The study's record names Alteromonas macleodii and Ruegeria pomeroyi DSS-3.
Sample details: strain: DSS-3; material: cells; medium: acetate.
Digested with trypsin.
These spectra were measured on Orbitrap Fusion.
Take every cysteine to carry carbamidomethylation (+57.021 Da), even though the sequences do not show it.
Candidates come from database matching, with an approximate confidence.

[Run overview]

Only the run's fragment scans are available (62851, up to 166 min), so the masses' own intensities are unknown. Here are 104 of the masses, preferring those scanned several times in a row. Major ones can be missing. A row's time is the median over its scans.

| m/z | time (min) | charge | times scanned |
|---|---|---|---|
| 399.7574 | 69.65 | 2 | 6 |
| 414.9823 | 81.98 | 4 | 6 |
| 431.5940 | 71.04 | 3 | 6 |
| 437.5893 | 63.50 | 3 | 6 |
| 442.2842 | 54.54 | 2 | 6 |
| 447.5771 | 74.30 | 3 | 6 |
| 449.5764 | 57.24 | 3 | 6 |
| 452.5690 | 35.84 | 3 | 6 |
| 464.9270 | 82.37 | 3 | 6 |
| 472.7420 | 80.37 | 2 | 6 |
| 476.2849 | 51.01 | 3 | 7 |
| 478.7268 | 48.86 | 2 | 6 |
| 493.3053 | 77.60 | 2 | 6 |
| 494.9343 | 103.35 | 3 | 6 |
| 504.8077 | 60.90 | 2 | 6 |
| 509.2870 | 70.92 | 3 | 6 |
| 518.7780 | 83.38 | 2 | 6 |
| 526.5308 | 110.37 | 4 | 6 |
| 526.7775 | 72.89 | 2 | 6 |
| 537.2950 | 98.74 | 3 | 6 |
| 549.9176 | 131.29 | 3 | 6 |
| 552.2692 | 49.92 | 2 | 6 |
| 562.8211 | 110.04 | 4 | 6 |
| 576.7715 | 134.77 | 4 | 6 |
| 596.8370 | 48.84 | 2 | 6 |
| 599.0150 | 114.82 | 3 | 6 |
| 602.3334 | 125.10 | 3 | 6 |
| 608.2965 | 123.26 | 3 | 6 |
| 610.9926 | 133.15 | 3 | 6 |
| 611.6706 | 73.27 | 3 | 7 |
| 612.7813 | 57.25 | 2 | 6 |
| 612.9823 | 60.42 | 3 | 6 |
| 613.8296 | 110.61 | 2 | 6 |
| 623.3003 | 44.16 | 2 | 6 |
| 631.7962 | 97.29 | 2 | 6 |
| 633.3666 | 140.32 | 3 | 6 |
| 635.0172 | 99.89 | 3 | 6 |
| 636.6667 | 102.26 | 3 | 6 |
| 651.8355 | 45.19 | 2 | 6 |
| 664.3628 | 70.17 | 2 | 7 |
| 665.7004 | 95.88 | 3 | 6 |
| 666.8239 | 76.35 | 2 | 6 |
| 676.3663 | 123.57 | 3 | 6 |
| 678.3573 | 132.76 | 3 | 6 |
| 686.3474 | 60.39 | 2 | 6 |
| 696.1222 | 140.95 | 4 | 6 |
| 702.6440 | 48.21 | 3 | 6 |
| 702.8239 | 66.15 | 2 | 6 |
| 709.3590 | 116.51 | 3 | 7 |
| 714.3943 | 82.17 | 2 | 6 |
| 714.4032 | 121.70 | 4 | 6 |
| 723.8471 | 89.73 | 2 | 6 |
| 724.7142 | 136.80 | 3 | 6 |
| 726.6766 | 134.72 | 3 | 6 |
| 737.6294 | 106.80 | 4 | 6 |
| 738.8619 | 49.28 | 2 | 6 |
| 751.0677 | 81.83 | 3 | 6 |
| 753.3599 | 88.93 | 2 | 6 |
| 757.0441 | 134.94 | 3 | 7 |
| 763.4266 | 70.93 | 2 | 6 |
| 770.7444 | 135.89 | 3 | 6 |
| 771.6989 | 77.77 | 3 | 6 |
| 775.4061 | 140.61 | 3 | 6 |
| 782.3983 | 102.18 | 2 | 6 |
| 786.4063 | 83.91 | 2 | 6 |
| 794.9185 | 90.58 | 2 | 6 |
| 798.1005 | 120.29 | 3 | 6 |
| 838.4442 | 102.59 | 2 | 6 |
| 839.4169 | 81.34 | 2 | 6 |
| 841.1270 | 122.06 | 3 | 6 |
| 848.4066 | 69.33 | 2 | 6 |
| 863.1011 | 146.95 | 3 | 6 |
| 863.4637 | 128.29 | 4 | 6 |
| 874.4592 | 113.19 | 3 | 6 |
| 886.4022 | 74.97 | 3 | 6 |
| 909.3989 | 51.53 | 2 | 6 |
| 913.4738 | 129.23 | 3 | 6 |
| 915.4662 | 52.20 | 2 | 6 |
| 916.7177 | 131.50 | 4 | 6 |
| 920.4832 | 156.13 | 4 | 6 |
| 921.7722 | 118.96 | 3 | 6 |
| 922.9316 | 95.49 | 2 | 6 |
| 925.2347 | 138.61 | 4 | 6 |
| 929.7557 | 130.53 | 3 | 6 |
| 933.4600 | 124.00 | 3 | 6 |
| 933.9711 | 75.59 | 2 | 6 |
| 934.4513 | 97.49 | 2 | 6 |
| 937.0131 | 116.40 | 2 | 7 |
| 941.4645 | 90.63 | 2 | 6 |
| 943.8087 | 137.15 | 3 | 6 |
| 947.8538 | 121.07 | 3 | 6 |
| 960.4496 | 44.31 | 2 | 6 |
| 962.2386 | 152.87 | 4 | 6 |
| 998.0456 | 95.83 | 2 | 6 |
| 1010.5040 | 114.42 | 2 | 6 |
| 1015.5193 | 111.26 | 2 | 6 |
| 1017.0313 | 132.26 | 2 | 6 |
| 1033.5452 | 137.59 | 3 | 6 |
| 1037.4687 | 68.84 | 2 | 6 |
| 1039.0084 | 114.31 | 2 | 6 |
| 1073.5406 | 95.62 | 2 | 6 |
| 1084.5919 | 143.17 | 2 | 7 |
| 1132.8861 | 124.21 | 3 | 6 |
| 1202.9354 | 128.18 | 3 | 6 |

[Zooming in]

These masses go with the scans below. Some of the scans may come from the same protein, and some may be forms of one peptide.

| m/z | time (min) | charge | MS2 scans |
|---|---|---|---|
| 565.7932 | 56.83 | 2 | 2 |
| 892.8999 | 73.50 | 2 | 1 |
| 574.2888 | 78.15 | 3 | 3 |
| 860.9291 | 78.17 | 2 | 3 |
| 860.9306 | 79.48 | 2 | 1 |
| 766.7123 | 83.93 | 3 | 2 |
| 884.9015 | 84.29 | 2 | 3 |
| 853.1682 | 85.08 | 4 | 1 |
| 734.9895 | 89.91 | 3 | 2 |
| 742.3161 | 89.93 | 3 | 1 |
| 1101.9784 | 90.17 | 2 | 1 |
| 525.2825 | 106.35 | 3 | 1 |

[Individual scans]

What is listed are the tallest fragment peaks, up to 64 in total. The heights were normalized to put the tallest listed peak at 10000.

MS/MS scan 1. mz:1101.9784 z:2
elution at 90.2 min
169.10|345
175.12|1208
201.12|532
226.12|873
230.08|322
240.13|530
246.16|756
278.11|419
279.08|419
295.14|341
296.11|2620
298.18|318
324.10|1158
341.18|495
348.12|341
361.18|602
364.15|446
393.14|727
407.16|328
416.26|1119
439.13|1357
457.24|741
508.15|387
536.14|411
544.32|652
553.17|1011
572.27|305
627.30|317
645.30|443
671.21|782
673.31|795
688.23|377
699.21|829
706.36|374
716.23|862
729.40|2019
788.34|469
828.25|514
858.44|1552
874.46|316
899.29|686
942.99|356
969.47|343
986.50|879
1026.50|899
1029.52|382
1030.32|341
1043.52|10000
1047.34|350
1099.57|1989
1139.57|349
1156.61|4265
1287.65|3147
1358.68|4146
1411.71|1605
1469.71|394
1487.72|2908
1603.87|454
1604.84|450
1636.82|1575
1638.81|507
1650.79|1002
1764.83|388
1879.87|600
Proposed peptides: {"CYDNYEAMIGQEGQQGLAR": "near certain, 99%"}
Assigned peaks:
y1: 175.12
int DN: 230.08
y2: 246.16
int NY: 278.11
a2: 296.11
b2: 324.10
int YEA: 364.15
int YDN: 393.14
int NYE: 407.16
y4: 416.26
b3: 439.13
b4-NH3: 536.14
y5: 544.32
b4: 553.17
a5: 688.23
b5-NH3: 699.21
b5: 716.23
y7: 729.40
b6-NH3: 828.25
y8: 858.44
b7-NH3: 899.29
y9-NH3: 969.47
y9: 986.50
y10-NH3: 1026.50
b8-NH3: 1030.32
y10: 1043.52
b8: 1047.34
y11-NH3: 1139.57
y11: 1156.61
y12: 1287.65
y13: 1358.68
y14-H2O: 1469.71
y14: 1487.72
y15: 1650.79
y16: 1764.83
y17: 1879.87
Probable co-eluting peptide: LSQGTTLGGDVPVTPAATPQPSQPQTELAVGER [z=3] - b2 201.12, y3 361.18, y8 874.46, b11 1029.52, y10 1099.57, y13 1411.71, y15 1636.82

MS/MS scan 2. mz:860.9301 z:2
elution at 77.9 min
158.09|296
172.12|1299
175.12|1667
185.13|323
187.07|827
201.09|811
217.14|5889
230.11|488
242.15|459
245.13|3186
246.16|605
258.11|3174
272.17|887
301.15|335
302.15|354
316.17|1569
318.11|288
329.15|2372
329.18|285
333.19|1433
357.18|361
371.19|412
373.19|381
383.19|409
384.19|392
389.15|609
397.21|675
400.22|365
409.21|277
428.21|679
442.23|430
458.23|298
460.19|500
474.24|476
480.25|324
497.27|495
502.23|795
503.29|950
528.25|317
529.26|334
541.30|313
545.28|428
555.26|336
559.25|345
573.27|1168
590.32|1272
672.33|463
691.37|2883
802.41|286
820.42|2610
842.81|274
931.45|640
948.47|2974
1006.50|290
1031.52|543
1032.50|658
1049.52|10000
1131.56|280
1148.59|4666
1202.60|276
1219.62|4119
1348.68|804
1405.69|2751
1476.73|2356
Proposed peptides: {"MLAGEAVTQETSGLSAR": "near certain, 99%"}
Assigned peaks:
y1-NH3: 158.09
y1: 175.12
int LA: 185.13
int GE: 187.07
int EA: 201.09
a2: 217.14
int TQ: 230.11
int LAG: 242.15
b2: 245.13
y2: 246.16
int QE: 258.11
b3: 316.17
int AGEA: 329.15
int VTQ: 329.18
y3: 333.19
int GEAV: 357.18
int LAGE: 371.19
b4: 373.19
int AVTQ: 400.22
int VTQE: 458.23
a5: 474.24
b5: 502.23
y5: 503.29
a6: 545.28
b6-H2O: 555.26
b6: 573.27
y6: 590.32
b7: 672.33
y7: 691.37
y8-H2O: 802.41
y8: 820.42
y9-NH3: 931.45
y9: 948.47
y10-H2O: 1031.52
y10-NH3: 1032.50
y10: 1049.52
y11-NH3: 1131.56
y11: 1148.59
y12-NH3: 1202.60
y12: 1219.62
y14: 1405.69
y15: 1476.73

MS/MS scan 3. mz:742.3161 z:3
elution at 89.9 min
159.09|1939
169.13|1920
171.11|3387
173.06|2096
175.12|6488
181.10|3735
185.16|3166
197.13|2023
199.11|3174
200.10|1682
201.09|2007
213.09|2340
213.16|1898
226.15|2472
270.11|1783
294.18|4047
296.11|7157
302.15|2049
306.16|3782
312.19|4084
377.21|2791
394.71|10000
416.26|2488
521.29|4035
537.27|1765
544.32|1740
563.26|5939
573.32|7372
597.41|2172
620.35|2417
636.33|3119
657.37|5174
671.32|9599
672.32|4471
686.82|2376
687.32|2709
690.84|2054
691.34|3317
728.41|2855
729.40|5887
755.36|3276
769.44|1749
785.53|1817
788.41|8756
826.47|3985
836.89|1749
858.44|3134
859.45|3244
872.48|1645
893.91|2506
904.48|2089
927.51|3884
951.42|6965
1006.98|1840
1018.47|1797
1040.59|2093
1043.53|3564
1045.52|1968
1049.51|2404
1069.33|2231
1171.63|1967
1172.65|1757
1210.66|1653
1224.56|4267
Compared with scan 1, the neutral mass is about 21.98 Da heavier. The peaks in common include that scan's y1, y4, y5, y7, y8 and y10. Shifted by that mass: scan 1's b8 to 1069.33.
Proposed peptides: {"CYDNYEAMIGQEGQQGLAR with a sodium ion in place of a proton (+21.982 Da); the site is not settled": "very likely, 90%"}
Assigned peaks:
y1: 175.12
a2: 296.11
int MIG: 302.15
y4: 416.26
y5: 544.32
y13-NH3++: 671.32
y7: 729.40
y14++: 755.36
y15++: 836.89
y8: 858.44
y8 iso1: 859.45
y16++: 893.91
y17++: 951.42
y10: 1043.53
b8: 1069.33

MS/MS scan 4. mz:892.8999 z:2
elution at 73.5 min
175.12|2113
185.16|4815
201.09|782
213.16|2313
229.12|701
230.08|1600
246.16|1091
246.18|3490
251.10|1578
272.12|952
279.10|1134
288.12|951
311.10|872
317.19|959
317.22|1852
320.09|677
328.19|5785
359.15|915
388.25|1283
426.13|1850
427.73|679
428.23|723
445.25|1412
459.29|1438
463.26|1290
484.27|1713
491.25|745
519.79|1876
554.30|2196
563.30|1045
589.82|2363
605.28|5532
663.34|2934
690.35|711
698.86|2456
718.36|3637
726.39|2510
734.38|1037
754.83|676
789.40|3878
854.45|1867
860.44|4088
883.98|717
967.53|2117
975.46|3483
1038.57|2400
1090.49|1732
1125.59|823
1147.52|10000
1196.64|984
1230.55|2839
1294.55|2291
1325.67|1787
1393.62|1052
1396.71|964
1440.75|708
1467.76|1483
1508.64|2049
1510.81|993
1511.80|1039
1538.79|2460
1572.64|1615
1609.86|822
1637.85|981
Proposed peptides: {"VIDYM(+15.99)GDDAAICQAAR": "near certain, 99%"}
Assigned peaks:
y1: 175.12
a2: 185.16
b2: 213.16
int ID: 229.12
y2: 246.16
int DY-CO: 251.10
int DY: 279.10
int YM(+15.99): 311.10
y3: 317.19
int M(+15.99)GD: 320.09
b3: 328.19
int DYM(+15.99): 426.13
y4-NH3: 428.23
y4: 445.25
a4: 463.26
b4: 491.25
y5: 605.28
y6: 718.36
y7: 789.40
y8: 860.44
y9: 975.46
y10: 1090.49
y11: 1147.52
y12-CH4SO: 1230.55
y12: 1294.55
y13-CH4SO: 1393.62
y14-CH4SO: 1508.64
y14: 1572.64

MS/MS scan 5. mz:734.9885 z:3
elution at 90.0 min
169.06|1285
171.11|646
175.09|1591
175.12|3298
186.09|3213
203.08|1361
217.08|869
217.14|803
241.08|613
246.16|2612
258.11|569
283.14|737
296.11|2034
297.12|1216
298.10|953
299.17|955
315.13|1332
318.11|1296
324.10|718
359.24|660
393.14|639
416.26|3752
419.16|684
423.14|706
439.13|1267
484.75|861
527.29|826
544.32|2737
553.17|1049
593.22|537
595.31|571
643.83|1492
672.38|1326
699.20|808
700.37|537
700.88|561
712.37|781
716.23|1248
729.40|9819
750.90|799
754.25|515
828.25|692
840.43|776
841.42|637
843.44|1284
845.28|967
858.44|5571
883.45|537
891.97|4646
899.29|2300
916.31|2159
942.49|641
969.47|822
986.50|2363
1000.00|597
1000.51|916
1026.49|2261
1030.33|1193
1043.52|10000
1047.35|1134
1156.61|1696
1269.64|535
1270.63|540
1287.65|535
The same neutral mass as scan 1, at another charge and at about the same time. The peaks in common include that scan's y4, y5, y7, y8, y9, y10, y11 and y12.
Proposed peptides: {"CYDNYEAMIGQEGQQGLAR": "near certain, 99%"}
Assigned peaks:
int IG: 171.11
int AM-CO: 175.09
y1: 175.12
int GQ: 186.09
int AM: 203.08
y2: 246.16
int QE: 258.11
a2: 296.11
int GQE-H2O: 297.12
int IGQ: 299.17
int GQE: 315.13
b2: 324.10
y3: 359.24
int YDN: 393.14
y4: 416.26
b3: 439.13
y9-H2O++: 484.75
y5-NH3: 527.29
y5: 544.32
b4: 553.17
y6: 672.38
b5-NH3: 699.20
y7-NH3: 712.37
b5: 716.23
y7: 729.40
b6-NH3: 828.25
y8-H2O: 840.43
y8-NH3: 841.42
b6: 845.28
y8: 858.44
b7-NH3: 899.29
b7: 916.31
y9-NH3: 969.47
y9: 986.50
y10-NH3: 1026.49
b8-NH3: 1030.33
y10: 1043.52
b8: 1047.35
y11: 1156.61
y12-H2O: 1269.64
y12-H2O iso1: 1270.63
y12: 1287.65

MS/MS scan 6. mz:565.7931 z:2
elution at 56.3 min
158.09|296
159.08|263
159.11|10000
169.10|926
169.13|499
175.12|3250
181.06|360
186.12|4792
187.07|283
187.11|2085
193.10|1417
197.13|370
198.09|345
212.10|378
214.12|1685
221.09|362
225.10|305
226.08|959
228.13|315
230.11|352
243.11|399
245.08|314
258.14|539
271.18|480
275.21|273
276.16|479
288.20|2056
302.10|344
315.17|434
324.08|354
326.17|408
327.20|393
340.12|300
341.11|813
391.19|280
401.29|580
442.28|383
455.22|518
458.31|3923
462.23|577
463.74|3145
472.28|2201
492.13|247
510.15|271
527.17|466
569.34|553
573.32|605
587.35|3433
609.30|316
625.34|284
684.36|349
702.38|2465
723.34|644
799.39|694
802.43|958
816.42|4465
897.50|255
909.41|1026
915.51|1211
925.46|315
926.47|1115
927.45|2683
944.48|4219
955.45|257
Proposed peptides: {"SVQNDEGLIR": "near certain, 99%"}
Assigned peaks:
y1-NH3: 158.09
int EG-CO: 159.08
a2: 159.11
b2-H2O: 169.10
y1: 175.12
int EG: 187.07
b2: 187.11
int VQ: 228.13
int QN: 243.11
int DE: 245.08
y2-NH3: 271.18
y2: 288.20
int DEG: 302.10
b3: 315.17
y3: 401.29
y4: 458.31
y8-H2O++: 463.74
y5-H2O: 569.34
y5: 587.35
y6-H2O: 684.36
y6: 702.38
y7-NH3: 799.39
y7: 816.42
y8-H2O: 926.47
y8-NH3: 927.45
y8: 944.48
Probable co-eluting peptide: NVLTQTPVEK [z=2] - b2 214.12, y2 276.16, b3 327.20, y4 472.28, y5 573.32, y7 802.43, y8 915.51

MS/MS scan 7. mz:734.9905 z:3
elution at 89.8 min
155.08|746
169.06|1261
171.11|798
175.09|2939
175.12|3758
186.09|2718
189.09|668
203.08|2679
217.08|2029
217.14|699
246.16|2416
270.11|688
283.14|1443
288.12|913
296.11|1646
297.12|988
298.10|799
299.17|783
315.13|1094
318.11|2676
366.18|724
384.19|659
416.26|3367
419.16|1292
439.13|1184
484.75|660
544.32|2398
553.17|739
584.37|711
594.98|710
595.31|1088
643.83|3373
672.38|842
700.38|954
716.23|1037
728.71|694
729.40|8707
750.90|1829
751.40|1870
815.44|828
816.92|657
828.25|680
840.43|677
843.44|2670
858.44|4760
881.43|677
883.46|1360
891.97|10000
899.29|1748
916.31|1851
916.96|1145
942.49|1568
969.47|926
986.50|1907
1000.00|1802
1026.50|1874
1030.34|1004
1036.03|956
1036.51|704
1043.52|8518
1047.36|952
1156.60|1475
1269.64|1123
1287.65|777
The same precursor as scan 5 and at about the same time. The peaks in common include scan 5's y5, y6, y7, y8, y9, y10, y11 and y12.
Proposed peptides: {"CYDNYEAMIGQEGQQGLAR": "near certain, 99%"}
Assigned peaks:
int IG: 171.11
int AM-CO: 175.09
y1: 175.12
int GQ: 186.09
int AM: 203.08
y2: 246.16
a2: 296.11
int GQE-H2O: 297.12
int IGQ: 299.17
int GQE: 315.13
y4: 416.26
b3: 439.13
y9-H2O++: 484.75
y5: 544.32
b4: 553.17
y6: 672.38
b5: 716.23
y7: 729.40
b6-NH3: 828.25
y8-H2O: 840.43
y8: 858.44
b7-NH3: 899.29
b7: 916.31
y9-NH3: 969.47
y9: 986.50
y10-NH3: 1026.50
b8-NH3: 1030.34
y10: 1043.52
b8: 1047.36
y11: 1156.60
y12-H2O: 1269.64
y12: 1287.65

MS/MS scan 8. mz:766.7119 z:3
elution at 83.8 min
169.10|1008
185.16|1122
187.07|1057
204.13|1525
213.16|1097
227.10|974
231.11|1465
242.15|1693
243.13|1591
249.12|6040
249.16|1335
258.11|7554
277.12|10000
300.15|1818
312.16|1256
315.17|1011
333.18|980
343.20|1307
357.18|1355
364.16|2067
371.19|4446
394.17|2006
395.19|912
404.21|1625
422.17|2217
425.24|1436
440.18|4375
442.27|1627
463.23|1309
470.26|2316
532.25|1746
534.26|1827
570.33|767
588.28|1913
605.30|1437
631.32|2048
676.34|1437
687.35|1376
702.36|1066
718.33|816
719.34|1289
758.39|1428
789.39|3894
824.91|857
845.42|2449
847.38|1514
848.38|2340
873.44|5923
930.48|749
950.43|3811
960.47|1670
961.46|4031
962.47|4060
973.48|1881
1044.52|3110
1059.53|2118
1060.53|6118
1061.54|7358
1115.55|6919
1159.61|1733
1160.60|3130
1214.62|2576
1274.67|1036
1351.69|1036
Proposed peptides: {"EFYIPAPEHVAAQSAVNNQGR": "near certain, 99%"}
Assigned peaks:
int PA: 169.10
int PE: 227.10
int VAA: 242.15
a2: 249.12
b2: 277.12
int PEH: 364.16
int PAPE: 395.19
b3-H2O: 422.17
b3: 440.18
int PEHV: 463.23
int PAPEH: 532.25
int PEHVA: 534.26
y5: 588.28
int PEHVAA: 605.30
int PAPEHV: 631.32
y13++: 676.34
y6: 687.35
y7: 758.39
y15++: 789.39
y16++: 824.91
y8: 845.42
y17++: 873.44
b18-NH3++: 961.46
y9: 973.48
y10: 1044.52
y11: 1115.55
y12: 1214.62
y13: 1351.69

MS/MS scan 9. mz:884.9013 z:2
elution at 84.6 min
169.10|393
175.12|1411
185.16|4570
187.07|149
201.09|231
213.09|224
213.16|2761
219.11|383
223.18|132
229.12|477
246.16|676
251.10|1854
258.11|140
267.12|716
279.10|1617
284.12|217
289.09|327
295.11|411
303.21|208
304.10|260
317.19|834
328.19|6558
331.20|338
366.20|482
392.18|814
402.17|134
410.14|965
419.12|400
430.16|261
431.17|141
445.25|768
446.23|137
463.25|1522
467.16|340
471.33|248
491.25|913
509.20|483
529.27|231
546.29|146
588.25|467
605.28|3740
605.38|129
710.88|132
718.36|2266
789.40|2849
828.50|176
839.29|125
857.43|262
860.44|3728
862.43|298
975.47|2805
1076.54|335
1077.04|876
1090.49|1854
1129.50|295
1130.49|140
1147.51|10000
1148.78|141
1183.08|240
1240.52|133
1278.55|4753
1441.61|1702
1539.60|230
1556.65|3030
Compared with scan 4, this peptide measures about 16.00 Da lighter. The peaks in common include that scan's y4, y5, y6, y7, y8, y9, y10 and y11. Shifted by that mass: that scan's y12 to 1278.55, y14 to 1556.65.
Proposed peptides: {"VIDYMGDDAAICQAAR": "near certain, 99%"}
Assigned peaks:
y1: 175.12
a2: 185.16
int DA: 187.07
b2: 213.16
int ID: 229.12
y2: 246.16
int DY-CO: 251.10
int DAA: 258.11
int YM-CO: 267.12
int DY: 279.10
int CQ: 289.09
int YM: 295.11
int MGD: 304.10
y3: 317.19
b3: 328.19
int IDY: 392.18
int DYM: 410.14
int MGDD: 419.12
int CQAA: 431.17
y4: 445.25
a4: 463.25
int DYMG: 467.16
b4: 491.25
y5-NH3: 588.25
y5: 605.28
y6: 718.36
y7: 789.40
y8: 860.44
y9: 975.47
y10: 1090.49
y11-H2O: 1129.50
y11-NH3: 1130.49
y11: 1147.51
y12: 1278.55
y13: 1441.61
y14: 1556.65

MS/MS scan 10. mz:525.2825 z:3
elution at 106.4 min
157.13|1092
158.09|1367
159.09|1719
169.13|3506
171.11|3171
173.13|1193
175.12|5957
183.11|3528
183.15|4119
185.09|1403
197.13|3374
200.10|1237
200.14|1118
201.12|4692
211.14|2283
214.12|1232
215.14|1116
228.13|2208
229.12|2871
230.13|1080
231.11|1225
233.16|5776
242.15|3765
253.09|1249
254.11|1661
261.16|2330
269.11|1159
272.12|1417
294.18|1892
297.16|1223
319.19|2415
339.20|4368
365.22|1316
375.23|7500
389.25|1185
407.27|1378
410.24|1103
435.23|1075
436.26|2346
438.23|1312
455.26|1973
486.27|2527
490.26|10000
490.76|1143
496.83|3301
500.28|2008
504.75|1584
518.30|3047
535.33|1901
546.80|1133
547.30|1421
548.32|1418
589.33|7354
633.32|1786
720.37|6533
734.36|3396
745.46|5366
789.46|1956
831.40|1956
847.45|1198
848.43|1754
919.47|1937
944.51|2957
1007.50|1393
Proposed peptides: {"LGAVNLSAQMVDSLR": "near certain, 99%"}
Assigned peaks:
y1-NH3: 158.09
b2: 171.11
y1: 175.12
int GAV: 228.13
b3: 242.15
y3: 375.23
b5-NH3: 438.23
b5: 455.26
y4: 490.26
y5: 589.33
y6: 720.37
y7-NH3: 831.40
y7: 848.43
y8: 919.47

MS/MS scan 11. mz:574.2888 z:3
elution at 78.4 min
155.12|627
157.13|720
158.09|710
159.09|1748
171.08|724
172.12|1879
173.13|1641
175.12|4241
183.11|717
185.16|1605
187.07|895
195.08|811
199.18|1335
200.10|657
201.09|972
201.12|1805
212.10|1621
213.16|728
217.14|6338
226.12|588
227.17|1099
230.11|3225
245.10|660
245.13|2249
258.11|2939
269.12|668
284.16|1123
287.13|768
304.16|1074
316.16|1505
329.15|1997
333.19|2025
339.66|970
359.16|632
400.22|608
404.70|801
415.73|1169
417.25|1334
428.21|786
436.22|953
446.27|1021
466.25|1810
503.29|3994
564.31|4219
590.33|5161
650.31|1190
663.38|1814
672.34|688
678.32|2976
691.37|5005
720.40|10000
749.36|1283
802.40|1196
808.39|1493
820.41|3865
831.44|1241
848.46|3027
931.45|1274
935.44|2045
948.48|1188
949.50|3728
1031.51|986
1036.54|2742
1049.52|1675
Same neutral mass as scan 2, at another charge. Recurring here: scan 2's y1, y3, y5, y6, y7, y8, y9 and y10.
Proposed peptides: {"MLAGEAVTQETSGLSAR": "near certain, 99%"}
Assigned peaks:
y1-NH3: 158.09
y1: 175.12
a2: 217.14
b2: 245.13
int AGE: 258.11
b3: 316.16
int AGEA: 329.15
y3: 333.19
int TQE: 359.16
int AVTQ: 400.22
y4: 446.27
y5: 503.29
y6: 590.33
b7: 672.34
y7: 691.37
y8-H2O: 802.40
y8: 820.41
y9-NH3: 931.45
y9: 948.48
y10-H2O: 1031.51
y10: 1049.52

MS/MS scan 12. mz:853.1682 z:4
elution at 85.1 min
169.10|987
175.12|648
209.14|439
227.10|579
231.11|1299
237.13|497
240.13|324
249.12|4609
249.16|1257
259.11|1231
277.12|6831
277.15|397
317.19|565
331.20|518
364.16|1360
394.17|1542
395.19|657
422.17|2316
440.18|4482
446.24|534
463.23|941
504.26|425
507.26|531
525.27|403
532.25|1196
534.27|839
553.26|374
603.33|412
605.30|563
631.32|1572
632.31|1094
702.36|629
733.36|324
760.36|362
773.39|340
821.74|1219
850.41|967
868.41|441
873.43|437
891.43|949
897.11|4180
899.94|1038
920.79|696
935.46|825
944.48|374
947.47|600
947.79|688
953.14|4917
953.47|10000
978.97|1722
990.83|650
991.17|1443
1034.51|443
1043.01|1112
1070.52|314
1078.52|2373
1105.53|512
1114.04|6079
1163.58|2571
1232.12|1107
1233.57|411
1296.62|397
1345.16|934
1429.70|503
Compared with scan 8, this peptide measures about 1111.53 Da heavier. Recurring here: scan 8's b2 and b3. Shifted by that mass, divided by the ion's charge: scan 8's y13++ to 1232.12 (y24++ here), y15++ to 1345.16 (y26++ here).
Proposed peptides: {"EFYIPAPEHVAAQSAVNNQGRGEALQGEEAAR": "near certain, 99%"}
Assigned peaks:
int PA: 169.10
y1: 175.12
int HV-CO: 209.14
int PE: 227.10
int HV: 237.13
a2: 249.12
int YI-CO: 249.16
b2-H2O: 259.11
b2: 277.12
int YI: 277.15
y3: 317.19
int PEH: 364.16
b3-H2O: 422.17
b3: 440.18
y4: 446.24
int PEHV: 463.23
a4: 525.27
int PAPEH: 532.25
int PEHVA: 534.27
b4: 553.26
int PEHVAA: 605.30
int PAPEHV: 631.32
y6: 632.31
y7: 760.36
y24+++: 821.74
y16++: 850.41
y8: 873.43
y17-NH3++: 891.43
y26+++: 897.11
y17++: 899.94
y27+++: 920.79
y18++: 935.46
y9: 944.48
y28+++: 953.14
y28+++ iso1: 953.47
y19++: 978.97
y29+++: 990.83
y29+++ iso1: 991.17
y20-NH3++: 1034.51
y20++: 1043.01
y21++: 1078.52
y22-NH3++: 1105.53
y22++: 1114.04
y23++: 1163.58
y24++: 1232.12
b23++: 1233.57
y25++: 1296.62
y26++: 1345.16

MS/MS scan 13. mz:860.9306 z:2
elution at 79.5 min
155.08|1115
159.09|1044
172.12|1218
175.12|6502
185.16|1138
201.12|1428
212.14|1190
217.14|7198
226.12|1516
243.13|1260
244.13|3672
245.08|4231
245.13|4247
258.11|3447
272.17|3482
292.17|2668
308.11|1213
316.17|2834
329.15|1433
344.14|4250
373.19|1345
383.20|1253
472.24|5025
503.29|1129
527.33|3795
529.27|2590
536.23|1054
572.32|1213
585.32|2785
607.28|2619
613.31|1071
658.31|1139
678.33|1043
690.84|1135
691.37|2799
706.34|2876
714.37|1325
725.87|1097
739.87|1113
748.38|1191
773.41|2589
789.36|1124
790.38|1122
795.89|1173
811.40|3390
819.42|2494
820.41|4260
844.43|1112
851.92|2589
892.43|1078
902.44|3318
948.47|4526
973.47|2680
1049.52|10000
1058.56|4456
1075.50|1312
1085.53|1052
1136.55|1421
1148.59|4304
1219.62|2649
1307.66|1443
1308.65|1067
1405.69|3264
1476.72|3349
Same precursor as scan 2, but 2 min later. Recurring here: scan 2's y7, y8, y9, y10, y11, y12, y14 and y15.
Proposed peptides: {"MLAGEAVTQETSGLSAR": "near certain, 99%"}
Assigned peaks:
y1: 175.12
a2: 217.14
b2: 245.13
int AGE: 258.11
b3: 316.17
int AGEA: 329.15
b4: 373.19
y5: 503.29
y7: 691.37
y8: 820.41
prec-H2O++: 851.92
y9: 948.47
y10: 1049.52
y11: 1148.59
y12: 1219.62
y14: 1405.69
y15: 1476.72

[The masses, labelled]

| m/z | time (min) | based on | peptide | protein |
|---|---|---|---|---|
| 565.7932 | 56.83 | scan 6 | SVQNDEGLIR | thyX |
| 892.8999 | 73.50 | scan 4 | VIDYM(+15.99)GDDAAICQAAR | thyX |
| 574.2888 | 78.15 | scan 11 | MLAGEAVTQETSGLSAR | thyX |
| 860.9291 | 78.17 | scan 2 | MLAGEAVTQETSGLSAR | thyX |
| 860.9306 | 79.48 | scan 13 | MLAGEAVTQETSGLSAR | thyX |
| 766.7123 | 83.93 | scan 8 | EFYIPAPEHVAAQSAVNNQGR | thyX |
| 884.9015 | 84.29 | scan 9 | VIDYMGDDAAICQAAR | thyX |
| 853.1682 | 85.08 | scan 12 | EFYIPAPEHVAAQSAVNNQGRGEALQGEEAAR | thyX |
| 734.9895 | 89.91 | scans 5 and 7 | CYDNYEAMIGQEGQQGLAR | thyX |
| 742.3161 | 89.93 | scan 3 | CYDNYEAMIGQEGQQGLAR, carrying a sodium ion in place of a proton (+21.982 Da) at an undetermined site | thyX |
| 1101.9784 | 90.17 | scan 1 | CYDNYEAMIGQEGQQGLAR | thyX |
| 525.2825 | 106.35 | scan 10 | LGAVNLSAQMVDSLR | thyX |

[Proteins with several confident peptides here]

- Scans 1, 2, 3, 4, 5, 6, 7, 8, 9, 10, 11, 12 and 13: 7 peptides of Flavin-dependent thymidylate synthase (thyX, Q5LTY7). These scans cover residues 47-62, 71-80, 131-162, 174-192, 259-273 and 275-291 of its 302 residues.